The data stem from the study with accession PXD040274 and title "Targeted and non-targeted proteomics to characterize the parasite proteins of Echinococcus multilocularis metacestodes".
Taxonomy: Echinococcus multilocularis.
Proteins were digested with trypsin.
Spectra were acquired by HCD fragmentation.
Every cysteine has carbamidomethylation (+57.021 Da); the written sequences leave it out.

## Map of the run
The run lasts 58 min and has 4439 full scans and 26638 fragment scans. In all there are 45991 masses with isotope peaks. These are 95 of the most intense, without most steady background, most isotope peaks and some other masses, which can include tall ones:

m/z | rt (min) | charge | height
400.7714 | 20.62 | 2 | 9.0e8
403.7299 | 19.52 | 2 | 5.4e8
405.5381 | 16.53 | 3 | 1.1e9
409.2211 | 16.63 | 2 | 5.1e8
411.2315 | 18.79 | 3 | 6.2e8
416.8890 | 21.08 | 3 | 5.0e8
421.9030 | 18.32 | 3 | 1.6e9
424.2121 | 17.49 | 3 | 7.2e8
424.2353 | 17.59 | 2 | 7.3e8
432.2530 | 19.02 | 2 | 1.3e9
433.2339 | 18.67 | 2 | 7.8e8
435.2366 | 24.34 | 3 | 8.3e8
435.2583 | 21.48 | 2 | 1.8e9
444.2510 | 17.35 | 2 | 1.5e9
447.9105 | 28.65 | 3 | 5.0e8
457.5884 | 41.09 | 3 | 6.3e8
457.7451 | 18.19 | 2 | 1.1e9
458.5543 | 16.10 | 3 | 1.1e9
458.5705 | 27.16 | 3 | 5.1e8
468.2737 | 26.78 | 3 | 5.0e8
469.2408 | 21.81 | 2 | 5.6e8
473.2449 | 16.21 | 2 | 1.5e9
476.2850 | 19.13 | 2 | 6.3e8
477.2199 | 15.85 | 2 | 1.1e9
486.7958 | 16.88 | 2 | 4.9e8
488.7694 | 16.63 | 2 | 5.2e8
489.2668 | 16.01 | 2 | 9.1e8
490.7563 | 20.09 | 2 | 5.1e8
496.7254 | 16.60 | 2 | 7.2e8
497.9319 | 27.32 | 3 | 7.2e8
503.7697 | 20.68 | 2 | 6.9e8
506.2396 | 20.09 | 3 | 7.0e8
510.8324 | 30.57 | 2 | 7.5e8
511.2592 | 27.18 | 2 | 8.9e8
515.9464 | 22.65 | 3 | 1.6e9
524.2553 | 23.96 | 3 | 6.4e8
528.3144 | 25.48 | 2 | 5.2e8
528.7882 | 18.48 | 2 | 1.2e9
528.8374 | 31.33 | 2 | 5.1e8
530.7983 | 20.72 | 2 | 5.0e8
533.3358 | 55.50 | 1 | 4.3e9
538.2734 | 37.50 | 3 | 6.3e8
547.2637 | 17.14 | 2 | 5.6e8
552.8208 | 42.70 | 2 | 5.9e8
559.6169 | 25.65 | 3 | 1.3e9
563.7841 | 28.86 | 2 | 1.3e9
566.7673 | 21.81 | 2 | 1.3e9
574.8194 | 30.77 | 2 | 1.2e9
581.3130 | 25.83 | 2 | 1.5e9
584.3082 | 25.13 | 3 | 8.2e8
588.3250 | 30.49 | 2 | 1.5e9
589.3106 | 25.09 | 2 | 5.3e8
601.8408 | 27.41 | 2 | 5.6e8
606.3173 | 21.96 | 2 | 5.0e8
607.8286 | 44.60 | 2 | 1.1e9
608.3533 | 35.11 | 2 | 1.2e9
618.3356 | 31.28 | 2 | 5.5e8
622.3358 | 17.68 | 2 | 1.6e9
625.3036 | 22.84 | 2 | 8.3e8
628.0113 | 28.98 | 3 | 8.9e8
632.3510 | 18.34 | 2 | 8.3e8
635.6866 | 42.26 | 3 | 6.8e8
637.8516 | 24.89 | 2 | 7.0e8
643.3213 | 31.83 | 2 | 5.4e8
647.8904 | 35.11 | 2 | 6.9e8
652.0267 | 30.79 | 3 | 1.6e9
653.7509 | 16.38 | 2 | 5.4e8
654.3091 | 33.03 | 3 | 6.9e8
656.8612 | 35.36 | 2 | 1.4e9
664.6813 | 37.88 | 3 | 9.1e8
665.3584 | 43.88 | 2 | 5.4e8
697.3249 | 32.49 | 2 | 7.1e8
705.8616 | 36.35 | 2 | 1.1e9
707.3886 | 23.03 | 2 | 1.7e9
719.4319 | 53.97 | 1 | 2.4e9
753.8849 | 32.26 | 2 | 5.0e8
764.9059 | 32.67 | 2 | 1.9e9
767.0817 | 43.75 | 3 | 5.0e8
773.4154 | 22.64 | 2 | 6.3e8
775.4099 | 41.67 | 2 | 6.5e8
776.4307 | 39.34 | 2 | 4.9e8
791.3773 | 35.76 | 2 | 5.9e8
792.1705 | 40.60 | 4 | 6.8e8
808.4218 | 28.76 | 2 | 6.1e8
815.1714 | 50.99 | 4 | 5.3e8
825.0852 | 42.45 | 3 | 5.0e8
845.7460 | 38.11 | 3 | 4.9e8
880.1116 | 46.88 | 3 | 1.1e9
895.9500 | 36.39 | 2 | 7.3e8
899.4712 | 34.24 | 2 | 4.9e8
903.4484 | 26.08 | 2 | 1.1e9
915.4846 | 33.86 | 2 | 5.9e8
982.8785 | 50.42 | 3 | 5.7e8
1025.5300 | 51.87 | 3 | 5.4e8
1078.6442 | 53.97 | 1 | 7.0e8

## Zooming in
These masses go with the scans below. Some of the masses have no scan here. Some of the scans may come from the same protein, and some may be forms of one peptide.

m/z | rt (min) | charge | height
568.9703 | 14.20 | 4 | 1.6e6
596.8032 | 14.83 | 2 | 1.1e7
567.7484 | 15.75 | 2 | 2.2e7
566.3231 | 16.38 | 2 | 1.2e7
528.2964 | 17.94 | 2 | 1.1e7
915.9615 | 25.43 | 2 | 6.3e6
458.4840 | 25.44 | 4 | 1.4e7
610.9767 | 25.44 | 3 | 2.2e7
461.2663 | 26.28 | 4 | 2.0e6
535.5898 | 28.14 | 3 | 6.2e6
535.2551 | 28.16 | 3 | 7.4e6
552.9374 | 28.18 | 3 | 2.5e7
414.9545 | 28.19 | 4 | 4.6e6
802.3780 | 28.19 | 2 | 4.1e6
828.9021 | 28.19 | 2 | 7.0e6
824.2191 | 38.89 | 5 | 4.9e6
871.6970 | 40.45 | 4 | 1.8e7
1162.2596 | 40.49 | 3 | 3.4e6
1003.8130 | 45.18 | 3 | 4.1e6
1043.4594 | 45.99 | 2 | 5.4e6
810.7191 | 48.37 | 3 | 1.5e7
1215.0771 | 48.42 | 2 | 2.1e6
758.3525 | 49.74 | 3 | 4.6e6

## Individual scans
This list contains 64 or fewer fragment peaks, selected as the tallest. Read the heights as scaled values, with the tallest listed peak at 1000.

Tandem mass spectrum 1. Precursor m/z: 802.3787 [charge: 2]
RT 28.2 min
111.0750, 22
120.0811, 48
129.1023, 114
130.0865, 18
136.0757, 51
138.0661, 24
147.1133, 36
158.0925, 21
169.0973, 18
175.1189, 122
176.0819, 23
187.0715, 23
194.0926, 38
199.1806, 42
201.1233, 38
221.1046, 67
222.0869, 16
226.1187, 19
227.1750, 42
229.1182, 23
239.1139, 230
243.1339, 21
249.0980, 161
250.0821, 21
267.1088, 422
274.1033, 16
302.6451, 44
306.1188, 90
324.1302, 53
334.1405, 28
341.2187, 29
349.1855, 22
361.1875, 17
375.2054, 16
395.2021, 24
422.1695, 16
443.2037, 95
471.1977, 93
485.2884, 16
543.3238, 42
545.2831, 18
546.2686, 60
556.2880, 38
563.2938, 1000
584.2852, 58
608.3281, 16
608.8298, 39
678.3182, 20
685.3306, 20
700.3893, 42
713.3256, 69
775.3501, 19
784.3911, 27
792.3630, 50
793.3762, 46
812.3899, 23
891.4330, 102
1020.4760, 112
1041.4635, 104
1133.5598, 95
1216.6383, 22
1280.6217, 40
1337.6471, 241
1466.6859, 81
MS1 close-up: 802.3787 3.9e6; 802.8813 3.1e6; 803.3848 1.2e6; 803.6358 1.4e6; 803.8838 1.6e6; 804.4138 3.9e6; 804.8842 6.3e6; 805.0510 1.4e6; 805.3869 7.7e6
Peptide call: HEGFLEVNDPAGYR [0.99]
Protein: Glyoxalase domain containing 4 (EmuJ_000894300, A0A068Y934)
What each peak is:
m/z 120.0811: immonium F
m/z 136.0757: immonium Y
m/z 158.0925: y1-NH3
m/z 169.0973: int. PA
m/z 175.1189: y1
m/z 187.0715: int. EG
m/z 201.1233: int. EV-CO
m/z 226.1187: int. PAG
m/z 229.1182: int. EV
m/z 239.1139: a2
m/z 243.1339: int. LE
m/z 249.0980: b2-H2O
m/z 267.1088: b2
m/z 306.1188: b3-H2O
m/z 324.1302: b3
m/z 334.1405: int. EGF
m/z 395.2021: y3
m/z 443.2037: a4
m/z 471.1977: b4
m/z 546.2686: y5-NH3
m/z 556.2880: a5
m/z 563.2938: y5
m/z 584.2852: b5
m/z 678.3182: y6
m/z 685.3306: a6
m/z 713.3256: b6
m/z 792.3630: y7
m/z 793.3762: precursor-H2O++
m/z 812.3899: b7
m/z 891.4330: y8
m/z 1020.4760: y9
m/z 1041.4635: b9
m/z 1133.5598: y10
m/z 1280.6217: y11
m/z 1337.6471: y12
m/z 1466.6859: y13

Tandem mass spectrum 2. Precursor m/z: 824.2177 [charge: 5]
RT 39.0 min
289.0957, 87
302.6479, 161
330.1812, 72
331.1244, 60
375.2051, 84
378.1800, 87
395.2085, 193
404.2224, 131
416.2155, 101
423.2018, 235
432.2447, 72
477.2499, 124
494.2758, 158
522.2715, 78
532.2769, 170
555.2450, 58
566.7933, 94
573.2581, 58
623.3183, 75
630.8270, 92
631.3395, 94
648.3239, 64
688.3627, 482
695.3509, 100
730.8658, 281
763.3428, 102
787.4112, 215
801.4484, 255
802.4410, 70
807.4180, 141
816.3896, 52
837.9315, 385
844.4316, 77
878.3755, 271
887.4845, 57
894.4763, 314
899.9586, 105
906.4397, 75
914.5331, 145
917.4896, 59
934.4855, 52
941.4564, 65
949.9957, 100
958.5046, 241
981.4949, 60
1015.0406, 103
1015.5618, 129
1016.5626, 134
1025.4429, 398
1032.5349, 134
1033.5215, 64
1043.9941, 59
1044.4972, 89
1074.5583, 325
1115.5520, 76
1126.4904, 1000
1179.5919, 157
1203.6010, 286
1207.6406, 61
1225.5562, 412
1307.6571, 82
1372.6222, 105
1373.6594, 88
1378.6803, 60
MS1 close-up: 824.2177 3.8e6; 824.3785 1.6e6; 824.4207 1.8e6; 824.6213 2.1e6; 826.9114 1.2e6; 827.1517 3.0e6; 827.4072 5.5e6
Peptide call: LLESSDKHALLSFGDGQCQLQLTLAEQPIDRGQAYGR at M+2 [0.80] or LLESSDKHALLSFGDGQCQ(+0.98)LQLTLAEQPIDRGQAYGR at M+1 [0.10] or something unlisted [0.10]
Protein: Glyoxalase domain containing 4 (EmuJ_000894300, A0A068Y934)
What each peak is, assuming the first:
m/z 378.1800: y3-NH3
m/z 395.2085: y3
m/z 404.2224: y7++
m/z 432.2447: b12+++
m/z 566.7933: y10++
m/z 630.8270: y11++
m/z 695.3509: y12++
m/z 730.8658: y13++
m/z 787.4112: y14++
m/z 807.4180: y7
m/z 837.9315: y15++
m/z 894.4763: y16++
m/z 899.9586: b17++
m/z 949.9957: y17-NH3++
m/z 958.5046: y17++
m/z 981.4949: b9
m/z 1015.0406: y18++
m/z 1043.9941: b19++
m/z 1044.4972: b19++ 13C
m/z 1115.5520: y10-NH3

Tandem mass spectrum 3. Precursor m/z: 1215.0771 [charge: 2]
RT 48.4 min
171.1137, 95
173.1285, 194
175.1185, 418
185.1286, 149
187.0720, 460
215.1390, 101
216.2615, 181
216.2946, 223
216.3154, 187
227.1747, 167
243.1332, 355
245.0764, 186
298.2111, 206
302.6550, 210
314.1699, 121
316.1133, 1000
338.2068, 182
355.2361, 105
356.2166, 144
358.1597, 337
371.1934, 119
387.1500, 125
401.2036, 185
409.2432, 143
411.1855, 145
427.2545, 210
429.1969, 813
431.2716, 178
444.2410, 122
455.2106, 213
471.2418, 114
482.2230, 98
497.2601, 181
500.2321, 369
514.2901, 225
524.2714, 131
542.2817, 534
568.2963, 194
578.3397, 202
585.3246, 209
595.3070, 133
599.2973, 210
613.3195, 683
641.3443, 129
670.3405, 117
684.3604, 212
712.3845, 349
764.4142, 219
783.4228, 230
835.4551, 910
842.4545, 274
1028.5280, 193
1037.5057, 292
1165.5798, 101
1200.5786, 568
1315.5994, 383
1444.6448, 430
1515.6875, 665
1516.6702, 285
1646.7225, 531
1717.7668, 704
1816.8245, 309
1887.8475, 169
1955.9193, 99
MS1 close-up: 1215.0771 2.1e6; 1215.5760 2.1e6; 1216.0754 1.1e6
Peptide call: ADELLAVAMAEDYSDAWFQKR [0.99]
Protein: Glyoxalase domain containing 4 (EmuJ_000894300, A0A068Y934)
What each peak is:
m/z 171.1137: int. AV
m/z 175.1185: y1
m/z 185.1286: int. LA
m/z 187.0720: b2
m/z 215.1390: int. EL-CO
m/z 227.1747: int. LL
m/z 243.1332: int. EL
m/z 245.0764: int. DE
m/z 298.2111: int. LLA
m/z 316.1133: b3
m/z 338.2068: int. ELL-H2O
m/z 355.2361: int. LAVA
m/z 356.2166: int. ELL
m/z 358.1597: int. DEL
m/z 401.2036: a4
m/z 411.1855: b4-H2O
m/z 427.2545: int. ELLA
m/z 429.1969: b4
m/z 431.2716: y3
m/z 471.2418: int. DELL
m/z 524.2714: b5-H2O
m/z 542.2817: b5
m/z 578.3397: y4
m/z 585.3246: a6
m/z 595.3070: b6-H2O
m/z 613.3195: b6
m/z 712.3845: b7
m/z 764.4142: y5
m/z 783.4228: b8
m/z 835.4551: y6
m/z 1037.5057: y8
m/z 1200.5786: y9
m/z 1315.5994: y10
m/z 1444.6448: y11
m/z 1515.6875: y12
m/z 1646.7225: y13
m/z 1717.7668: y14
m/z 1816.8245: y15
m/z 1887.8475: y16

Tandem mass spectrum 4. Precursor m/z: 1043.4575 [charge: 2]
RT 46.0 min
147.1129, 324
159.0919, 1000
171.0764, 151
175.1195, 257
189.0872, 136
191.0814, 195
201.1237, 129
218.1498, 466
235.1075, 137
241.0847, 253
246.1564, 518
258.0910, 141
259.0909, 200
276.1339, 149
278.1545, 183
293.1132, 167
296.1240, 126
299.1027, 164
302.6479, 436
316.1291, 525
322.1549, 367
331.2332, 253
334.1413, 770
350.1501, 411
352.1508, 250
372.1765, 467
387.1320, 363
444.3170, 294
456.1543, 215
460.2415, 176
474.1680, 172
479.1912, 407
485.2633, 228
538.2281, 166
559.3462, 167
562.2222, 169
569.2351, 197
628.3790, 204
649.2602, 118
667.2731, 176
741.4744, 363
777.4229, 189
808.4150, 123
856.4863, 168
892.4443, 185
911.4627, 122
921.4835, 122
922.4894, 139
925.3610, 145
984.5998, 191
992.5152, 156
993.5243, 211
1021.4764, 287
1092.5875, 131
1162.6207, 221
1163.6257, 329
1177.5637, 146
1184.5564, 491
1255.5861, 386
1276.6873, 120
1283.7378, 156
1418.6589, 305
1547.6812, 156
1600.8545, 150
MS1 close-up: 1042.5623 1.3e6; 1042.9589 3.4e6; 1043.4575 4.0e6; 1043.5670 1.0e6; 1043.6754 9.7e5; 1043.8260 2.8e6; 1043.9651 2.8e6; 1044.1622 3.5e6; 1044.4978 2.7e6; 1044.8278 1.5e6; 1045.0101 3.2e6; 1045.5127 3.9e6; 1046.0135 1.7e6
Peptide call: no peptide assigned

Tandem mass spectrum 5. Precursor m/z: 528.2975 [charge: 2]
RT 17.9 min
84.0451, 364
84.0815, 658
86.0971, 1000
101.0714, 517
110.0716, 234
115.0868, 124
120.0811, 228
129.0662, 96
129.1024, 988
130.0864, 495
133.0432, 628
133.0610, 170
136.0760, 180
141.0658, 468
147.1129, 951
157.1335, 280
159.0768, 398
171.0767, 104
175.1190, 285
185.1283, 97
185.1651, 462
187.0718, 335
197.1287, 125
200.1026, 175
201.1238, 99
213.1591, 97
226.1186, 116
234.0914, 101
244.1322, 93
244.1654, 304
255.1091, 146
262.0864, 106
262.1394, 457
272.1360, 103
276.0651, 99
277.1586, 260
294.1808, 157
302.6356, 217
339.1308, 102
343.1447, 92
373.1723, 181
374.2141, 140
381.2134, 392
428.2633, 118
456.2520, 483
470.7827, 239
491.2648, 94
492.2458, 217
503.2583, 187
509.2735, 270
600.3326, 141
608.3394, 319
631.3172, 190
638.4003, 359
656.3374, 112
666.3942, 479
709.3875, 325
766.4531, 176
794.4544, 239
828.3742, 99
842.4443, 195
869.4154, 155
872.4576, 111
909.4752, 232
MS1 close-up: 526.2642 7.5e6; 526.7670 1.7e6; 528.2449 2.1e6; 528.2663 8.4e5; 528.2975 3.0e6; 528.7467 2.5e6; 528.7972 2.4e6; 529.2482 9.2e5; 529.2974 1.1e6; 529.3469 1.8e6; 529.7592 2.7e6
Peptide call: DRLAPLQDK [0.99]
Protein: Glyoxalase domain containing 4 (EmuJ_000894300, A0A068Y934)
What each peak is:
m/z 84.0451: immonium Q-NH3
m/z 84.0815: immonium K-NH3
m/z 86.0971: immonium L/I
m/z 101.0714: immonium Q
m/z 129.1024: y1-H2O
m/z 130.0864: y1-NH3
m/z 147.1129: y1
m/z 244.1322: y2-H2O
m/z 255.1091: b2-NH3
m/z 262.1394: y2
m/z 272.1360: b2
m/z 277.1586: b5++
m/z 373.1723: y3-NH3
m/z 428.2633: a4
m/z 456.2520: b4
m/z 470.7827: y8++
m/z 600.3326: y5
m/z 638.4003: a6
m/z 666.3942: b6
m/z 766.4531: y7-H2O
m/z 794.4544: b7
m/z 909.4752: b8
Probable second peptide in the scan: ADCTVQSFK (2+, m/z 528.25): b2 187.0718, y2 294.1808, y3 381.2134, y4 509.2735, y5 608.3394, y6 709.3875, y7 869.4154

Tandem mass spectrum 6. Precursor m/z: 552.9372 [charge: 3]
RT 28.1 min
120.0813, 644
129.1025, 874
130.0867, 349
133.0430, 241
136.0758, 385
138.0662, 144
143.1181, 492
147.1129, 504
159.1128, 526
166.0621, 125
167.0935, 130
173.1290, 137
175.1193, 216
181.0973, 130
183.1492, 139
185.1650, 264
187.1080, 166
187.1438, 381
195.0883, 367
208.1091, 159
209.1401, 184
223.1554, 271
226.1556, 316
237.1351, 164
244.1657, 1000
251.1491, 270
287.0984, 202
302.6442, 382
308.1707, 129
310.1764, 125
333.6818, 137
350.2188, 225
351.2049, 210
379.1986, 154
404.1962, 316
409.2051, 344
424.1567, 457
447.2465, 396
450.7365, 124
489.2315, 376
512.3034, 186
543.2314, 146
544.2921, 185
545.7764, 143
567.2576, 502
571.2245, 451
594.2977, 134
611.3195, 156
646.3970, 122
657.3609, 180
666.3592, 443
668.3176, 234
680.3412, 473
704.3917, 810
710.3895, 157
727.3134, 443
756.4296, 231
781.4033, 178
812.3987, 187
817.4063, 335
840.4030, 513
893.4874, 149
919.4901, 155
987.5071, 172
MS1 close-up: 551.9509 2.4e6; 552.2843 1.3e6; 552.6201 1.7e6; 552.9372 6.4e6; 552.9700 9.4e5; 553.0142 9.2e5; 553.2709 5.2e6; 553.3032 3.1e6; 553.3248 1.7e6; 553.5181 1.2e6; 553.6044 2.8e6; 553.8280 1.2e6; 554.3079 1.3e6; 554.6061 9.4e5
Peptide call: HGNDFVGIHIYCPK [0.99]
Protein: Glyoxalase domain containing 4 (EmuJ_000894300, A0A068Y934)
What each peak is:
m/z 120.0813: immonium F
m/z 129.1025: y1-H2O
m/z 130.0867: y1-NH3
m/z 133.0430: immonium C(cam)
m/z 136.0758: immonium Y
m/z 147.1129: y1
m/z 167.0935: a2
m/z 195.0883: b2
m/z 223.1554: int. IH-CO
m/z 226.1556: y2-H2O
m/z 244.1657: y2
m/z 251.1491: int. IH
m/z 287.0984: int. GND
m/z 308.1707: int. GIH
m/z 404.1962: y3
m/z 409.2051: y6++
m/z 424.1567: b4
m/z 489.2315: b9++
m/z 543.2314: a5
m/z 545.7764: b10++
m/z 567.2576: y4
m/z 571.2245: b5
m/z 680.3412: y5
m/z 727.3134: b7
m/z 817.4063: y6
m/z 840.4030: b8
m/z 987.5071: y8

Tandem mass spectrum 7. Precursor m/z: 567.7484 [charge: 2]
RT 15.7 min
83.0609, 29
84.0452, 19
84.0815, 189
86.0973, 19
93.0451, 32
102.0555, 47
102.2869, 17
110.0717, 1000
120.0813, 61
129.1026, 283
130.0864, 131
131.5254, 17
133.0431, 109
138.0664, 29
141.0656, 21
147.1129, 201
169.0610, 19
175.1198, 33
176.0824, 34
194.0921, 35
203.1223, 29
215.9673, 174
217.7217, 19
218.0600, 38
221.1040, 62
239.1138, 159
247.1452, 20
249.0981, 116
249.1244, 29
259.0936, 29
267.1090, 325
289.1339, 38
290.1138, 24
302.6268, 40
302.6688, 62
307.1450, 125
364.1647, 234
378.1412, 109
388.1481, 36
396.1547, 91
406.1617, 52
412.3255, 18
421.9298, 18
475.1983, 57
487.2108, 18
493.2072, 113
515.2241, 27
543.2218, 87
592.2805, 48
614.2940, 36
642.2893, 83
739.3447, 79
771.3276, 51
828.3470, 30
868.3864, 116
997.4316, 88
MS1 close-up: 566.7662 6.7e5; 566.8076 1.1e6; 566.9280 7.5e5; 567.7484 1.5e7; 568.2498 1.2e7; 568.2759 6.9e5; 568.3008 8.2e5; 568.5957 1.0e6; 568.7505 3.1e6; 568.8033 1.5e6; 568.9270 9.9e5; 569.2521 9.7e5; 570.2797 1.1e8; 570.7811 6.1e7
Peptide call: HEEFVEGCK [0.99]
Protein: Glyoxalase domain containing 4 (EmuJ_000894300, A0A068Y934)
What each peak is:
m/z 84.0452: immonium E-H2O
m/z 84.0815: immonium K-NH3
m/z 102.0555: immonium E
m/z 110.0717: immonium H
m/z 120.0813: immonium F
m/z 129.1026: y1-H2O
m/z 130.0864: y1-NH3
m/z 133.0431: immonium C(cam)
m/z 147.1129: y1
m/z 218.0600: int. GC
m/z 239.1138: a2
m/z 247.1452: int. FV
m/z 249.0981: b2-H2O
m/z 259.0936: int. EE
m/z 267.1090: b2
m/z 289.1339: y2-H2O
m/z 290.1138: y2-NH3
m/z 307.1450: y2
m/z 364.1647: y3
m/z 378.1412: b3-H2O
m/z 388.1481: int. EEF-H2O
m/z 396.1547: b3
m/z 406.1617: int. EEF
m/z 475.1983: y4-H2O
m/z 493.2072: y4
m/z 515.2241: a4
m/z 543.2218: b4
m/z 592.2805: y5
m/z 614.2940: a5
m/z 642.2893: b5
m/z 739.3447: y6
m/z 771.3276: b6
m/z 828.3470: b7
m/z 868.3864: y7
m/z 997.4316: y8

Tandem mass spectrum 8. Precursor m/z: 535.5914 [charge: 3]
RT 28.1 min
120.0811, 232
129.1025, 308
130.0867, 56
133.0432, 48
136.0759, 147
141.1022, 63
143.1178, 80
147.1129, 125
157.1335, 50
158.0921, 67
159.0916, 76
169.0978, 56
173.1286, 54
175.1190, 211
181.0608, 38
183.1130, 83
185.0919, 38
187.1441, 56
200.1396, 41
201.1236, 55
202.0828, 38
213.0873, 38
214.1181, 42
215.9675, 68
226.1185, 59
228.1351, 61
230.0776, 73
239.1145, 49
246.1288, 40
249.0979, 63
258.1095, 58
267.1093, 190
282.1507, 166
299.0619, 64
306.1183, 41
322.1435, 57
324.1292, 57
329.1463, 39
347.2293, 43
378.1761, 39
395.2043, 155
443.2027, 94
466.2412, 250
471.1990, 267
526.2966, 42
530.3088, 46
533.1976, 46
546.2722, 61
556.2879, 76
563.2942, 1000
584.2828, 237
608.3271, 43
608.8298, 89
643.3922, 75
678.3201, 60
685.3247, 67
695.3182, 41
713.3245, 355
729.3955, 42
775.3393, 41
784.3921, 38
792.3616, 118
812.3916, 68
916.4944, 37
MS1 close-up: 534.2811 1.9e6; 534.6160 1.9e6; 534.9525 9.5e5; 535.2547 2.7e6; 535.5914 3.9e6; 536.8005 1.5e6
Peptide call: HEGFLEVNDPAGYR at M+1 [0.99]
Protein: Glyoxalase domain containing 4 (EmuJ_000894300, A0A068Y934)
What each peak is:
m/z 120.0811: immonium F
m/z 136.0759: immonium Y
m/z 141.1022: int. PA-CO
m/z 158.0921: y1-NH3
m/z 169.0978: int. PA
m/z 175.1190: y1
m/z 185.0919: int. DP-CO
m/z 202.0828: int. ND-CO
m/z 213.0873: int. DP
m/z 214.1181: int. VN
m/z 226.1185: int. PAG
m/z 230.0776: int. ND
m/z 239.1145: a2
m/z 249.0979: b2-H2O
m/z 267.1093: b2
m/z 282.1507: y5++
m/z 306.1183: b3-H2O
m/z 324.1292: b3
m/z 329.1463: int. VND
m/z 378.1761: y3-NH3
m/z 395.2043: y3
m/z 443.2027: a4
m/z 466.2412: y4
m/z 471.1990: b4
m/z 546.2722: y5-NH3
m/z 556.2879: a5
m/z 563.2942: y5
m/z 584.2828: b5
m/z 678.3201: y6
m/z 695.3182: b6-H2O
m/z 713.3245: b6
m/z 775.3393: y7-NH3
m/z 792.3616: y7
m/z 812.3916: b7

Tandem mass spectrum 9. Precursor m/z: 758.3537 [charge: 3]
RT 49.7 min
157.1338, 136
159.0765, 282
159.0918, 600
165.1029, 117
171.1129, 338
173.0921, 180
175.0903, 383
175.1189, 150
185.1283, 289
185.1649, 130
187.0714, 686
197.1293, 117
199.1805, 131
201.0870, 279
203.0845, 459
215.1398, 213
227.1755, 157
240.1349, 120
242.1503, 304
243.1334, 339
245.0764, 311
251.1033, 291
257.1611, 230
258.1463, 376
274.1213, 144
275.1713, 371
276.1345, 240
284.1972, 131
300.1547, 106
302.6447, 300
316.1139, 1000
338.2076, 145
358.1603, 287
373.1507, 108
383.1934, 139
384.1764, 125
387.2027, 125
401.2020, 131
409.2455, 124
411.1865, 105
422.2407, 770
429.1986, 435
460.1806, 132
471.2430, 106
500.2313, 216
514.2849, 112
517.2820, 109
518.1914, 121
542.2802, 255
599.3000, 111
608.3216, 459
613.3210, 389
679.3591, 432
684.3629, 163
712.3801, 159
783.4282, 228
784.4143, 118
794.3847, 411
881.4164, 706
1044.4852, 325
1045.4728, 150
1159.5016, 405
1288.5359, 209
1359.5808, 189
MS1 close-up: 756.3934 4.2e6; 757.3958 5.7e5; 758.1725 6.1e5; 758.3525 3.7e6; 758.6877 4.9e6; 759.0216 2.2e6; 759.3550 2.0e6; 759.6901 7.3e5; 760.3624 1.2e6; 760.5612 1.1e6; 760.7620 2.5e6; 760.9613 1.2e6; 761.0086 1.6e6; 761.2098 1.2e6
Relative to scan 3, the neutral mass is about 156.10 Da lighter. The peaks in common include scan 3's b2, b3, b4, b5, b6, b7 and b8. Shifted by that mass: that scan's y3 to 275.1713 (y2 here), y4 to 422.2407 (y3 here), y5 to 608.3216 (y4 here), y6 to 679.3591 (y5 here), y8 to 881.4164 (y7 here).
Peptide call: ADELLAVAMAEDYSDAWFQK [0.99]
Protein: Glyoxalase domain containing 4 (EmuJ_000894300, A0A068Y934)
What each peak is:
m/z 157.1338: int. LA-CO
m/z 159.0765: a2
m/z 159.0918: immonium W
m/z 171.1129: int. AV
m/z 173.0921: int. AE-CO
m/z 175.0903: int. AM-CO
m/z 185.1283: int. LA
m/z 187.0714: b2
m/z 199.1805: int. LL-CO
m/z 201.0870: int. AE
m/z 203.0845: int. AM
m/z 215.1398: int. EL-CO
m/z 227.1755: int. LL
m/z 242.1503: int. AVA
m/z 243.1334: int. EL
m/z 245.0764: int. DE
m/z 251.1033: int. YS
m/z 257.1611: y2-H2O
m/z 258.1463: y2-NH3
m/z 274.1213: int. AMA
m/z 275.1713: y2
m/z 276.1345: int. FQ
m/z 284.1972: int. LAV
m/z 316.1139: b3
m/z 358.1603: int. DEL
m/z 373.1507: int. DAW
m/z 401.2020: a4
m/z 411.1865: b4-H2O
m/z 422.2407: y3
m/z 429.1986: b4
m/z 460.1806: int. SDAW
m/z 471.2430: int. DELL
m/z 514.2849: a5
m/z 542.2802: b5
m/z 608.3216: y4
m/z 613.3210: b6
m/z 679.3591: y5
m/z 712.3801: b7
m/z 783.4282: b8
m/z 794.3847: y6
m/z 881.4164: y7
m/z 1044.4852: y8
m/z 1159.5016: y9
m/z 1288.5359: y10
m/z 1359.5808: y11

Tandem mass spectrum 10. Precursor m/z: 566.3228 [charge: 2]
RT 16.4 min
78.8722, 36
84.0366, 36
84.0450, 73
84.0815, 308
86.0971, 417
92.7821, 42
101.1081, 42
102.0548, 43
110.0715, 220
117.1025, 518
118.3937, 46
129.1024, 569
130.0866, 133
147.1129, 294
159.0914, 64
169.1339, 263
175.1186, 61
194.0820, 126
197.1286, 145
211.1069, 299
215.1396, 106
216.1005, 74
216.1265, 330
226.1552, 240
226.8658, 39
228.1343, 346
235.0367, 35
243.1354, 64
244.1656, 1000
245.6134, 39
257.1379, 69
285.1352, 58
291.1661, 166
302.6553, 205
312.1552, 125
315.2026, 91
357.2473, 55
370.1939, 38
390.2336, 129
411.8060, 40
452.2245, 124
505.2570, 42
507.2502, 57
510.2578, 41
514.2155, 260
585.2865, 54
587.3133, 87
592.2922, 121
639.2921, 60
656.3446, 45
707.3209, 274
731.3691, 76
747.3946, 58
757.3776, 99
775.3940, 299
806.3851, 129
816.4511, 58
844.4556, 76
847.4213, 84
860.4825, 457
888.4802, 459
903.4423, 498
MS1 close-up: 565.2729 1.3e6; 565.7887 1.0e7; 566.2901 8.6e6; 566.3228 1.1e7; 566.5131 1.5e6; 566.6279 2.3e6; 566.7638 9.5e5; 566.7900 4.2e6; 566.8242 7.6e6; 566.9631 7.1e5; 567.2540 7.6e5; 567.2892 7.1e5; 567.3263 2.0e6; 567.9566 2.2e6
Peptide call: RITSESTLPK [0.80] or something unlisted [0.20]
Protein: Glyoxalase domain containing 4 (EmuJ_000894300, A0A068Y934), if the peptide is right
What each peak is:
m/z 84.0450: immonium E-H2O
m/z 84.0815: immonium K-NH3
m/z 86.0971: immonium L/I
m/z 101.1081: immonium K
m/z 102.0548: immonium E
m/z 129.1024: y1-H2O
m/z 130.0866: y1-NH3
m/z 147.1129: y1
m/z 226.1552: y2-H2O
m/z 244.1656: y2
m/z 357.2473: y3
m/z 587.3133: b5
m/z 747.3946: a7
m/z 757.3776: b7-H2O
m/z 775.3940: b7
m/z 860.4825: a8
m/z 888.4802: b8
Probable second peptide in the scan: VQPVDSDVSGK (2+, m/z 565.79): b2 228.1343, y3 291.1661, y4 390.2336, y6 592.2922, y7 707.3209, y8 806.3851, y9 903.4423

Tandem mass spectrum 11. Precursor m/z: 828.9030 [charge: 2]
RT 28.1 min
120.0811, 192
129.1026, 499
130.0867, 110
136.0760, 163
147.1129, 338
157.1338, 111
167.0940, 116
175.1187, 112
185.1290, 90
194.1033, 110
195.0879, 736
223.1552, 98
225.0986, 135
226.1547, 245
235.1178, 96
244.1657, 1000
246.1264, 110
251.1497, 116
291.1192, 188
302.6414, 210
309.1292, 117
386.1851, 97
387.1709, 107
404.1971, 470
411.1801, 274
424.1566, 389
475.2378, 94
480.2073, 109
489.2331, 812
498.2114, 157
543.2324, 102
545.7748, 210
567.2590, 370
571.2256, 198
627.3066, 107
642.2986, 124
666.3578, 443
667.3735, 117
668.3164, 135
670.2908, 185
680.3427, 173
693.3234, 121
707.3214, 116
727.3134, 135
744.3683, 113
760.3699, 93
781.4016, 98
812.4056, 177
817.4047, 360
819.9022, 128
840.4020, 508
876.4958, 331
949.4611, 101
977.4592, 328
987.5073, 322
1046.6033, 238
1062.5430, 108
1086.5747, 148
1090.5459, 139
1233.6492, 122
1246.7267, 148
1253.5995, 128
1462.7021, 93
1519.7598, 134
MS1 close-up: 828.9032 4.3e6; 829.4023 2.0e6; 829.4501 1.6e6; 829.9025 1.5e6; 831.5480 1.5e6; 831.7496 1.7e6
Same neutral mass as scan 6, in a different charge state and at about the same time. Recurring here: that scan's b10++, y1, y2, y3, y4, y5, y6 and y8.
Peptide call: HGNDFVGIHIYCPK [0.99]
Protein: Glyoxalase domain containing 4 (EmuJ_000894300, A0A068Y934)
What each peak is:
m/z 120.0811: immonium F
m/z 129.1026: y1-H2O
m/z 130.0867: y1-NH3
m/z 136.0760: immonium Y
m/z 147.1129: y1
m/z 167.0940: a2
m/z 195.0879: b2
m/z 223.1552: int. IH-CO
m/z 226.1547: y2-H2O
m/z 244.1657: y2
m/z 251.1497: int. IH
m/z 291.1192: b3-H2O
m/z 309.1292: b3
m/z 386.1851: y3-H2O
m/z 387.1709: y3-NH3
m/z 404.1971: y3
m/z 424.1566: b4
m/z 489.2331: b9++
m/z 543.2324: a5
m/z 545.7748: b10++
m/z 567.2590: y4
m/z 571.2256: b5
m/z 627.3066: b11++
m/z 642.2986: a6
m/z 670.2908: b6
m/z 680.3427: y5
m/z 707.3214: b12++
m/z 727.3134: b7
m/z 760.3699: y13++
m/z 812.4056: a8
m/z 817.4047: y6
m/z 819.9022: precursor-H2O++
m/z 840.4020: b8
m/z 949.4611: a9
m/z 977.4592: b9
m/z 987.5073: y8
m/z 1062.5430: a10
m/z 1086.5747: y9
m/z 1090.5459: b10
m/z 1233.6492: y10
m/z 1253.5995: b11
m/z 1462.7021: y12
Probable second peptide in the scan: CLHSIGLPLPHEGVK (2+, m/z 828.95): b3 411.1801, b4 498.2114, y6 666.3578, b6 668.3164, b7 781.4016, y8 876.4958, y10 1046.6033

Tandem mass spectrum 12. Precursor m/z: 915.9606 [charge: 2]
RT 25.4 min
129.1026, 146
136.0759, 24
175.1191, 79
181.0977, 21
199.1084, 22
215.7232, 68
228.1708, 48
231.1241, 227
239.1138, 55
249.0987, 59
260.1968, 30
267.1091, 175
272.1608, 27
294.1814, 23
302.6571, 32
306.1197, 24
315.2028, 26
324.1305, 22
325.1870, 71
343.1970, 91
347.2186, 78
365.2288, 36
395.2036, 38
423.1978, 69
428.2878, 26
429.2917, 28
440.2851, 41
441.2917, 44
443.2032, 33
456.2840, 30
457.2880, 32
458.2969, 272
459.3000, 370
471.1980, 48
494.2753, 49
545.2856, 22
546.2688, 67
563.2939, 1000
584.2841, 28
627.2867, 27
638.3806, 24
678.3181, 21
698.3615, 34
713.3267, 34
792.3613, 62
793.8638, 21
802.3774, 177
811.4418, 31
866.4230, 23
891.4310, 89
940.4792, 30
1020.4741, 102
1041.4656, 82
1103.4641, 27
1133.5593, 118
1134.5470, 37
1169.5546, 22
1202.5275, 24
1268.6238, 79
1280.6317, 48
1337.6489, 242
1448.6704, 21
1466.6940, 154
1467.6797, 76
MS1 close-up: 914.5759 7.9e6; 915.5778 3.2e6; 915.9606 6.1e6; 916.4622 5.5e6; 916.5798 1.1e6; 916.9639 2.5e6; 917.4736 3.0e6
Against scan 1, the neutral mass is about 227.16 Da heavier. Shared peaks include that scan's y6, y7, y8, y9, y10, y11, y12 and y13. Moved by the same mass: that scan's b2 to 494.2753 (b4 here), b4 to 698.3615 (b6 here), b5 to 811.4418 (b7 here), b6 to 940.4792 (b8 here), b9 to 1268.6238 (b11 here).
Peptide call: VKHEGFLEVNDPAGYR [0.99]
Protein: Glyoxalase domain containing 4 (EmuJ_000894300, A0A068Y934)
What each peak is:
m/z 136.0759: immonium Y
m/z 175.1191: y1
m/z 228.1708: b2
m/z 239.1138: int. HE-CO
m/z 249.0987: int. HE-H2O
m/z 267.1091: int. HE
m/z 306.1197: int. HEG-H2O
m/z 324.1305: int. HEG
m/z 347.2186: b3-H2O
m/z 365.2288: b3
m/z 395.2036: y3
m/z 471.1980: int. HEGF
m/z 494.2753: b4
m/z 546.2688: y5-NH3
m/z 563.2939: y5
m/z 678.3181: y6
m/z 698.3615: b6
m/z 792.3613: y7
m/z 793.8638: y14-NH3++
m/z 802.3774: y14++
m/z 811.4418: b7
m/z 866.4230: y15++
m/z 891.4310: y8
m/z 940.4792: b8
m/z 1020.4741: y9
m/z 1133.5593: y10
m/z 1268.6238: b11
m/z 1280.6317: y11
m/z 1337.6489: y12
m/z 1448.6704: y13-H2O
m/z 1466.6940: y13

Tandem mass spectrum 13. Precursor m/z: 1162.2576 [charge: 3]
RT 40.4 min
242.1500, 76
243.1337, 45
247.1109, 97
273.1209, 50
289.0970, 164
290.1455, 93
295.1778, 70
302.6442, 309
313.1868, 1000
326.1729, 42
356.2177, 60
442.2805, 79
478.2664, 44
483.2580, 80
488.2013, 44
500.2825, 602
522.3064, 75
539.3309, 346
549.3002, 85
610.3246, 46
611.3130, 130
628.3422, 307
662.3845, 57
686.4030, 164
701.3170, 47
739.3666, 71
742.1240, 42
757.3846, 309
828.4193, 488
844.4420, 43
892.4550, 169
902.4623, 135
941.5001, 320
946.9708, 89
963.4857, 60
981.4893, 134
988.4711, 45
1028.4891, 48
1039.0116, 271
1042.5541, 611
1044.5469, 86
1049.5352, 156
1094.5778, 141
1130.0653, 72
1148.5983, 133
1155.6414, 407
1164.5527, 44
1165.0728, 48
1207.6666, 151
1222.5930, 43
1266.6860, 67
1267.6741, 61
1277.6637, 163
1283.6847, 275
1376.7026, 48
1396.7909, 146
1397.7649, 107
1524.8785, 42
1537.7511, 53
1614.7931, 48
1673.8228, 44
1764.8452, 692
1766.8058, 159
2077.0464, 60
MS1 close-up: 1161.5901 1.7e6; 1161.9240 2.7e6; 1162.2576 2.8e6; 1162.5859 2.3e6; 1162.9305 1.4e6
Peptide call: LLESSDKHALLSFGDGQCQLQLTLAEQPIDR at M+2 [0.80] or LLESSDKHALLSFGDGQ(+0.98)CQLQLTLAEQPIDR at M+1 [0.05] or LLESSDKHALLSFGDGQCQ(+0.98)LQLTLAEQPIDR at M+1 [0.05]
Protein: Glyoxalase domain containing 4 (EmuJ_000894300, A0A068Y934)
What each peak is, assuming the first:
m/z 242.1500: int. QL
m/z 243.1337: int. LE
m/z 273.1209: y2-NH3
m/z 289.0970: int. QC
m/z 290.1455: y2
m/z 326.1729: int. PID
m/z 356.2177: b3
m/z 483.2580: y4-NH3
m/z 500.2825: y4
m/z 610.3246: y5-H2O
m/z 611.3130: y5-NH3
m/z 628.3422: y5
m/z 739.3666: y6-H2O
m/z 757.3846: y6
m/z 828.4193: y7
m/z 892.4550: b8-H2O
m/z 941.5001: y8
m/z 963.4857: b9-H2O
m/z 981.4893: b9
m/z 1042.5541: y9
m/z 1094.5778: b10
m/z 1155.6414: y10
m/z 1164.5527: b21++
m/z 1207.6666: b11
m/z 1266.6860: y11-NH3
m/z 1277.6637: b12-NH3
m/z 1283.6847: y11
m/z 1396.7909: y12

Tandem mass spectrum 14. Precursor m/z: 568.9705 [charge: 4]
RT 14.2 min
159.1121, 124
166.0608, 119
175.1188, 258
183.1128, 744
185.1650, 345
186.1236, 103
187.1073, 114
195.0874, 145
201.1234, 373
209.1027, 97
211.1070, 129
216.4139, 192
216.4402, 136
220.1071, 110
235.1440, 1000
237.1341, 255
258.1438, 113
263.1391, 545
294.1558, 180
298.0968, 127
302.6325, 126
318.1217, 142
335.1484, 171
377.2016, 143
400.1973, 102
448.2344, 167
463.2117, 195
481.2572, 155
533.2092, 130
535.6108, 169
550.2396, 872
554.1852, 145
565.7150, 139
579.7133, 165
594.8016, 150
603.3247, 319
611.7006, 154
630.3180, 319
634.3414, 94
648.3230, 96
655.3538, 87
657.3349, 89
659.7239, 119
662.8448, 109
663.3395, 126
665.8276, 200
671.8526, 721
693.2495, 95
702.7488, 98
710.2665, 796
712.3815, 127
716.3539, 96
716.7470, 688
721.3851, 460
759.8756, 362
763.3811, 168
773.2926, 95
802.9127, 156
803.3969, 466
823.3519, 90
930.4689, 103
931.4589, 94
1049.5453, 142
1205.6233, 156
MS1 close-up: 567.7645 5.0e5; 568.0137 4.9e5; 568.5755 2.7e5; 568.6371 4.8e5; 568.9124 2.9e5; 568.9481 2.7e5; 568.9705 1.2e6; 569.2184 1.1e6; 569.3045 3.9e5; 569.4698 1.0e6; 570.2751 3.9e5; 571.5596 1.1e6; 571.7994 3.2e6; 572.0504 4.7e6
Peptide call: EVDTCHHCHCNICSQCR [0.90]
Protein: Expressed protein (EmuJ_000314000, A0A068XZM2)
What each peak is:
m/z 175.1188: y1
m/z 201.1234: a2
m/z 211.1070: b2-H2O
m/z 318.1217: y2-NH3
m/z 335.1484: y2
m/z 463.2117: y3
m/z 533.2092: y4-NH3
m/z 550.2396: y4
m/z 579.7133: b9-H2O++
m/z 659.7239: b10-H2O++
m/z 693.2495: y5-NH3
m/z 710.2665: y5
m/z 716.7470: b11-H2O++
m/z 773.2926: b12-H2O++
m/z 823.3519: y6

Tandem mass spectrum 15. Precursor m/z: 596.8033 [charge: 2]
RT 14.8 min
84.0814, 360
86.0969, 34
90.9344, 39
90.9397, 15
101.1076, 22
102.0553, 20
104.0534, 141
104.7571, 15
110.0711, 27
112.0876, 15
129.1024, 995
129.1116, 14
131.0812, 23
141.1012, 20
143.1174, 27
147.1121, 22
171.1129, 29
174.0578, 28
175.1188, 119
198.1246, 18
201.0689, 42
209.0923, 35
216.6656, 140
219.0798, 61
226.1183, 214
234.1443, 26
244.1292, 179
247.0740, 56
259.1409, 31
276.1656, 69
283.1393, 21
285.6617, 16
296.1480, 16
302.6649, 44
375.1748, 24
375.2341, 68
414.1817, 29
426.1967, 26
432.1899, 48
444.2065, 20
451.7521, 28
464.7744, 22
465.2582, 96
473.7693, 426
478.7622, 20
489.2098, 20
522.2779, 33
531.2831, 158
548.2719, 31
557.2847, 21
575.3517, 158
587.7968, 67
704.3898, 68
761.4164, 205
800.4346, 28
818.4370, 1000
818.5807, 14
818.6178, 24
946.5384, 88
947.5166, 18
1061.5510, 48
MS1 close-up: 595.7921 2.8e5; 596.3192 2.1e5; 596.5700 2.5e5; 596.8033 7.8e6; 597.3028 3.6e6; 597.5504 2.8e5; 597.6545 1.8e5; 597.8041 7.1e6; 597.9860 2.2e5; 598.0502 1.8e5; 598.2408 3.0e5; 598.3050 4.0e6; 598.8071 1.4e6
Peptide call: MDKGGETVVTR [0.99]
Protein: Glyoxalase domain containing 4 (EmuJ_000894300, A0A068Y934)
What each peak is:
m/z 84.0814: immonium K-NH3
m/z 101.1076: immonium K
m/z 102.0553: immonium E
m/z 104.0534: immonium M
m/z 112.0876: immonium R-NH3
m/z 175.1188: y1
m/z 219.0798: a2
m/z 244.1292: int. DK
m/z 247.0740: b2
m/z 259.1409: y2-NH3
m/z 276.1656: y2
m/z 375.1748: b3
m/z 375.2341: y3
m/z 414.1817: b4-H2O
m/z 432.1899: b4
m/z 465.2582: y9-NH3++
m/z 473.7693: y9++
m/z 489.2098: b5
m/z 522.2779: y10-H2O++
m/z 531.2831: y10++
m/z 575.3517: y5
m/z 587.7968: precursor-H2O++
m/z 704.3898: y6
m/z 761.4164: y7
m/z 800.4346: y8-H2O
m/z 818.4370: y8
m/z 946.5384: y9
m/z 1061.5510: y10

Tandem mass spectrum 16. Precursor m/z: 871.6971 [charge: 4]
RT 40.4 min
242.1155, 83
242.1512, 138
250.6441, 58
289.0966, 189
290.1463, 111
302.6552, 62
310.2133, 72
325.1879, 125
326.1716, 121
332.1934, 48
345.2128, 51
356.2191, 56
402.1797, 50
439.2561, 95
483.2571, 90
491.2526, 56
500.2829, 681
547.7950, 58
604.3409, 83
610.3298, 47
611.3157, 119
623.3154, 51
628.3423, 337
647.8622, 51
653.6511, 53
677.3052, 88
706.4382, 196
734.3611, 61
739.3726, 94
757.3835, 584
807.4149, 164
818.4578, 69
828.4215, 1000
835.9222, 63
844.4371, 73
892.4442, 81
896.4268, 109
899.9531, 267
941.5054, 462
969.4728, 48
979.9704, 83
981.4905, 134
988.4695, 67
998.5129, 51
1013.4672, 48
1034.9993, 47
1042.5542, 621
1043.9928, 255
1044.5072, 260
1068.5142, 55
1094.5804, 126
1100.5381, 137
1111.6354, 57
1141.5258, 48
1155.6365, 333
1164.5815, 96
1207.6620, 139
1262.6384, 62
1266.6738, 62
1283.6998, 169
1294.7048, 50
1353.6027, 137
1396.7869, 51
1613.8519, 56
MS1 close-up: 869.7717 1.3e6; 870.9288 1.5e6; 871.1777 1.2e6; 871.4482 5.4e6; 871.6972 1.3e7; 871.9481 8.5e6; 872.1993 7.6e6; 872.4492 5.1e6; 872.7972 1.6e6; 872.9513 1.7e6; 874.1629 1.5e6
Peptide call: LLESSDKHALLSFGDGQCQLQLTLAEQPIDR at M+1 [0.99]
Protein: Glyoxalase domain containing 4 (EmuJ_000894300, A0A068Y934)
What each peak is:
m/z 242.1512: int. QL
m/z 250.6441: y4++
m/z 289.0966: int. QC
m/z 290.1463: y2
m/z 326.1716: int. PID
m/z 356.2191: b3
m/z 402.1797: int. CQL
m/z 483.2571: y4-NH3
m/z 491.2526: b9++
m/z 500.2829: y4
m/z 547.7950: b10++
m/z 604.3409: b11++
m/z 610.3298: y5-H2O
m/z 611.3157: y5-NH3
m/z 628.3423: y5
m/z 647.8622: b12++
m/z 653.6511: b18+++
m/z 739.3726: y6-H2O
m/z 757.3835: y6
m/z 807.4149: b15++
m/z 828.4215: y7
m/z 835.9222: b16++
m/z 892.4442: b8-H2O
m/z 899.9531: b17++
m/z 941.5054: y8
m/z 979.9704: b18++
m/z 981.4905: b9
m/z 1034.9993: b19-H2O++
m/z 1042.5542: y9
m/z 1043.9928: b19++
m/z 1094.5804: b10
m/z 1100.5381: b20++
m/z 1155.6365: y10
m/z 1164.5815: b21++
m/z 1207.6620: b11
m/z 1262.6384: b23-H2O++
m/z 1266.6738: y11-NH3
m/z 1283.6998: y11
m/z 1294.7048: b12
m/z 1396.7869: y12

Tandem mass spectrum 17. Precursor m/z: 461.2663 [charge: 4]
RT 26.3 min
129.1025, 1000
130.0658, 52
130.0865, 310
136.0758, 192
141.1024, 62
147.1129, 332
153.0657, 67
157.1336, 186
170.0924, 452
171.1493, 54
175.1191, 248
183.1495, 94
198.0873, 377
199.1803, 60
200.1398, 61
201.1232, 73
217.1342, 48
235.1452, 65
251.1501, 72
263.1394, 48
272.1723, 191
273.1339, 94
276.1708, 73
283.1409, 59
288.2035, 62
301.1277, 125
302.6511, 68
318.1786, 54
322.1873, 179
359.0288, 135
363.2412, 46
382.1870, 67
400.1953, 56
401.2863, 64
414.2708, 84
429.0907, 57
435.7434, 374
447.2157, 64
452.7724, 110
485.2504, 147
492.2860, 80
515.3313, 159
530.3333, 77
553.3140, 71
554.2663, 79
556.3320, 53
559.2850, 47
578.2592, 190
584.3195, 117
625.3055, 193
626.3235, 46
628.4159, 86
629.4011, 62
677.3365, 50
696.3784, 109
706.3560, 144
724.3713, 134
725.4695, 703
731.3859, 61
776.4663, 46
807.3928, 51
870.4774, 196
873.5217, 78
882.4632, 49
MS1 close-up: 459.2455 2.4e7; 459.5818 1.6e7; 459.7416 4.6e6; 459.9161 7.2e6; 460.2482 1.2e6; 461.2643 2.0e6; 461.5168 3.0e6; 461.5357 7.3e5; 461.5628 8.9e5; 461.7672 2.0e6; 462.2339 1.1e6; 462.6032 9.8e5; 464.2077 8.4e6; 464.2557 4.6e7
Peptide call: ALHYVFKIPNRGEAVK [0.99]
Protein: Glyoxalase domain containing 4 (EmuJ_000894300, A0A068Y934)
What each peak is:
m/z 129.1025: y1-H2O
m/z 130.0865: y1-NH3
m/z 136.0758: immonium Y
m/z 147.1129: y1
m/z 157.1336: a2
m/z 322.1873: b3
m/z 400.1953: int. HYV
m/z 435.7434: y8++
m/z 485.2504: b4
m/z 492.2860: y9++
m/z 553.3140: y14+++
m/z 554.2663: int. PNRGE
m/z 556.3320: y10++
m/z 584.3195: b5
m/z 625.3055: int. PNRGEA
m/z 731.3859: b6
m/z 870.4774: y8

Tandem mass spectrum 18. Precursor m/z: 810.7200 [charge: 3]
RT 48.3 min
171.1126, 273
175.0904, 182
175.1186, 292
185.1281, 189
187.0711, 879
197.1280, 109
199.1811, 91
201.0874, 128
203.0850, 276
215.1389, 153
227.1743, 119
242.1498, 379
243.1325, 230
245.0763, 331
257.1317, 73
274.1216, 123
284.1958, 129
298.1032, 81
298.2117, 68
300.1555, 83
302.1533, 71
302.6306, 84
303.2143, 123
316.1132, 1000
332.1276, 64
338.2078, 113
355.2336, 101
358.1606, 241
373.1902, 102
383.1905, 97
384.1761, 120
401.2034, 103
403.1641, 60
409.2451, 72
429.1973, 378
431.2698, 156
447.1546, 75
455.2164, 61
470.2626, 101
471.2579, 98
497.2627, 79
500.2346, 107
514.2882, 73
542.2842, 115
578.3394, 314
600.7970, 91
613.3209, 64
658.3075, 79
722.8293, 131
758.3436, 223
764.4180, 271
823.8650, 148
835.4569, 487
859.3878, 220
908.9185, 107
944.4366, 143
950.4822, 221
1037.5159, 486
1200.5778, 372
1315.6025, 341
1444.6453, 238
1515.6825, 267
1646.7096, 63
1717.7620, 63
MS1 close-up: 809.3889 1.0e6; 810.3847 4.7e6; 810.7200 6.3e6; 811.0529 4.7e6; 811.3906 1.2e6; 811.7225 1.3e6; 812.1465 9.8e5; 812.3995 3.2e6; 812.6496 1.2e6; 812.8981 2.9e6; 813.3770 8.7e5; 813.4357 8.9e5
Peptide call: ADELLAVAMAEDYSDAWFQKR at M+1 [0.99]
Protein: Glyoxalase domain containing 4 (EmuJ_000894300, A0A068Y934)
What each peak is:
m/z 171.1126: int. AV
m/z 175.0904: int. AM-CO
m/z 175.1186: y1
m/z 185.1281: int. LA
m/z 187.0711: b2
m/z 199.1811: int. LL-CO
m/z 201.0874: int. AE
m/z 203.0850: int. AM
m/z 215.1389: int. EL-CO
m/z 227.1743: int. LL
m/z 242.1498: int. AVA
m/z 243.1325: int. EL
m/z 245.0763: int. DE
m/z 274.1216: int. AMA
m/z 284.1958: int. LAV
m/z 298.1032: b3-H2O
m/z 298.2117: int. LLA
m/z 302.1533: int. VAM
m/z 303.2143: y2
m/z 316.1132: b3
m/z 332.1276: int. MAE
m/z 355.2336: int. LAVA
m/z 358.1606: int. DEL
m/z 373.1902: int. AVAM
m/z 401.2034: a4
m/z 403.1641: int. AMAE
m/z 429.1973: b4
m/z 431.2698: y3
m/z 447.1546: int. MAED
m/z 514.2882: a5
m/z 542.2842: b5
m/z 578.3394: y4
m/z 600.7970: y9++
m/z 613.3209: b6
m/z 658.3075: y10++
m/z 722.8293: y11++
m/z 758.3436: y12++
m/z 764.4180: y5
m/z 823.8650: y13++
m/z 835.4569: y6
m/z 859.3878: y14++
m/z 908.9185: y15++
m/z 944.4366: y16++
m/z 950.4822: y7
m/z 1037.5159: y8
m/z 1200.5778: y9
m/z 1315.6025: y10
m/z 1444.6453: y11
m/z 1515.6825: y12
m/z 1646.7096: y13
m/z 1717.7620: y14

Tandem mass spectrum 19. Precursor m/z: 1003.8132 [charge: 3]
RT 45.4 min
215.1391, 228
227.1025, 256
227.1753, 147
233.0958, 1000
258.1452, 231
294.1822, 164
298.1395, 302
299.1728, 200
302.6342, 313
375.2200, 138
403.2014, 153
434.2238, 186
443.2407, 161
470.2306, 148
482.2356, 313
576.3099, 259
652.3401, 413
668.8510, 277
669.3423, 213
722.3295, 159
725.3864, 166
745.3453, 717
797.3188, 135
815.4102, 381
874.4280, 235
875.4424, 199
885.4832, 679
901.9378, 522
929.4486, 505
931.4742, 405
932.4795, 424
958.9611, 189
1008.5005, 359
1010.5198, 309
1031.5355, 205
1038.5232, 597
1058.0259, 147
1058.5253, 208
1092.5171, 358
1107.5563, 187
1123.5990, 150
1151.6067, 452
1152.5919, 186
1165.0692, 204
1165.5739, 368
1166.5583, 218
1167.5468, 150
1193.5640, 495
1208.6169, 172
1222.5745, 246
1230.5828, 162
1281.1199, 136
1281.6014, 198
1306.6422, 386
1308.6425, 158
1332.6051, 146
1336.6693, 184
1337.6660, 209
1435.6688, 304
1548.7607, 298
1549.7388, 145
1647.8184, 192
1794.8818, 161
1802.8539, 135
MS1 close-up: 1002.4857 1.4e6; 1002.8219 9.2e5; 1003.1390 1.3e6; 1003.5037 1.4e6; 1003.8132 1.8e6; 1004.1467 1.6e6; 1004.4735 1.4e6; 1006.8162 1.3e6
Peptide call: TMIGYGPEDNHFVLELTYNYGIGSYR [0.99]
Protein: Glyoxalase domain containing 4 (EmuJ_000894300, A0A068Y934)
What each peak is:
m/z 233.0958: b2
m/z 258.1452: int. IGS
m/z 403.2014: b4
m/z 482.2356: y4
m/z 652.3401: y6
m/z 722.3295: b13-H2O++
m/z 815.4102: y7
m/z 929.4486: y8
m/z 1092.5171: y9
m/z 1193.5640: y10
m/z 1222.5745: y21++
m/z 1306.6422: y11
m/z 1332.6051: y23++
m/z 1435.6688: y12
m/z 1548.7607: y13
m/z 1647.8184: y14
m/z 1794.8818: y15

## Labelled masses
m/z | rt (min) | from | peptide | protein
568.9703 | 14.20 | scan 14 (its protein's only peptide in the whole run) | EVDTCHHCHCNICSQCR | Expressed protein (A0A068XZM2) (rests on one peptide)
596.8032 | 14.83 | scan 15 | MDKGGETVVTR | Glyoxalase domain containing 4 (A0A068Y934)
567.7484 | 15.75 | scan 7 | HEEFVEGCK | Glyoxalase domain containing 4 (A0A068Y934)
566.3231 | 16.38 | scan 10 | RITSESTLPK (uncertain) | Glyoxalase domain containing 4 (A0A068Y934), if the peptide is right
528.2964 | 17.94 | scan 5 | DRLAPLQDK | Glyoxalase domain containing 4 (A0A068Y934)
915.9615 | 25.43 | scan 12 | VKHEGFLEVNDPAGYR | Glyoxalase domain containing 4 (A0A068Y934)
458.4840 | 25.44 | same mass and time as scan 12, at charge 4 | VKHEGFLEVNDPAGYR | Glyoxalase domain containing 4 (A0A068Y934)
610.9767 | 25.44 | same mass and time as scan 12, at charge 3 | VKHEGFLEVNDPAGYR | Glyoxalase domain containing 4 (A0A068Y934)
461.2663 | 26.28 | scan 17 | ALHYVFKIPNRGEAVK | Glyoxalase domain containing 4 (A0A068Y934)
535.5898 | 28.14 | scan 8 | HEGFLEVNDPAGYR at M+1 | Glyoxalase domain containing 4 (A0A068Y934)
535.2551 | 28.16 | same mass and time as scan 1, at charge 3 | HEGFLEVNDPAGYR | Glyoxalase domain containing 4 (A0A068Y934)
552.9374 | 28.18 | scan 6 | HGNDFVGIHIYCPK | Glyoxalase domain containing 4 (A0A068Y934)
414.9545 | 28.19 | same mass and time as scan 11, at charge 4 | HGNDFVGIHIYCPK | Glyoxalase domain containing 4 (A0A068Y934)
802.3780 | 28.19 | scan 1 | HEGFLEVNDPAGYR | Glyoxalase domain containing 4 (A0A068Y934)
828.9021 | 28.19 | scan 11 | HGNDFVGIHIYCPK | Glyoxalase domain containing 4 (A0A068Y934)
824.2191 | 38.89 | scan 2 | LLESSDKHALLSFGDGQCQLQLTLAEQPIDRGQAYGR at M+2 (uncertain) | Glyoxalase domain containing 4 (A0A068Y934)
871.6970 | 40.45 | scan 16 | LLESSDKHALLSFGDGQCQLQLTLAEQPIDR at M+1 | Glyoxalase domain containing 4 (A0A068Y934)
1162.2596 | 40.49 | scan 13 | LLESSDKHALLSFGDGQCQLQLTLAEQPIDR at M+2 (uncertain) | Glyoxalase domain containing 4 (A0A068Y934)
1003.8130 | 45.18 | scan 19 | TMIGYGPEDNHFVLELTYNYGIGSYR | Glyoxalase domain containing 4 (A0A068Y934)
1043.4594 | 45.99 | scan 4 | unknown | -
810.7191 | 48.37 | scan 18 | ADELLAVAMAEDYSDAWFQKR at M+1 | Glyoxalase domain containing 4 (A0A068Y934)
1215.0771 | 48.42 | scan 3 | ADELLAVAMAEDYSDAWFQKR | Glyoxalase domain containing 4 (A0A068Y934)
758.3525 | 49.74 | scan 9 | ADELLAVAMAEDYSDAWFQK | Glyoxalase domain containing 4 (A0A068Y934)

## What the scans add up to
- Scans 1, 2, 3, 5, 6, 7, 8, 9, 11, 12, 13, 15, 16, 17, 18 and 19: 12 peptides of Glyoxalase domain containing 4 (EmuJ_000894300, A0A068Y934). These scans cover residues 5-20, 33-41, 55-94, 108-123, 162-198, 206-225 and 268-288 of its 294 residues. Scan 10 may belong here too.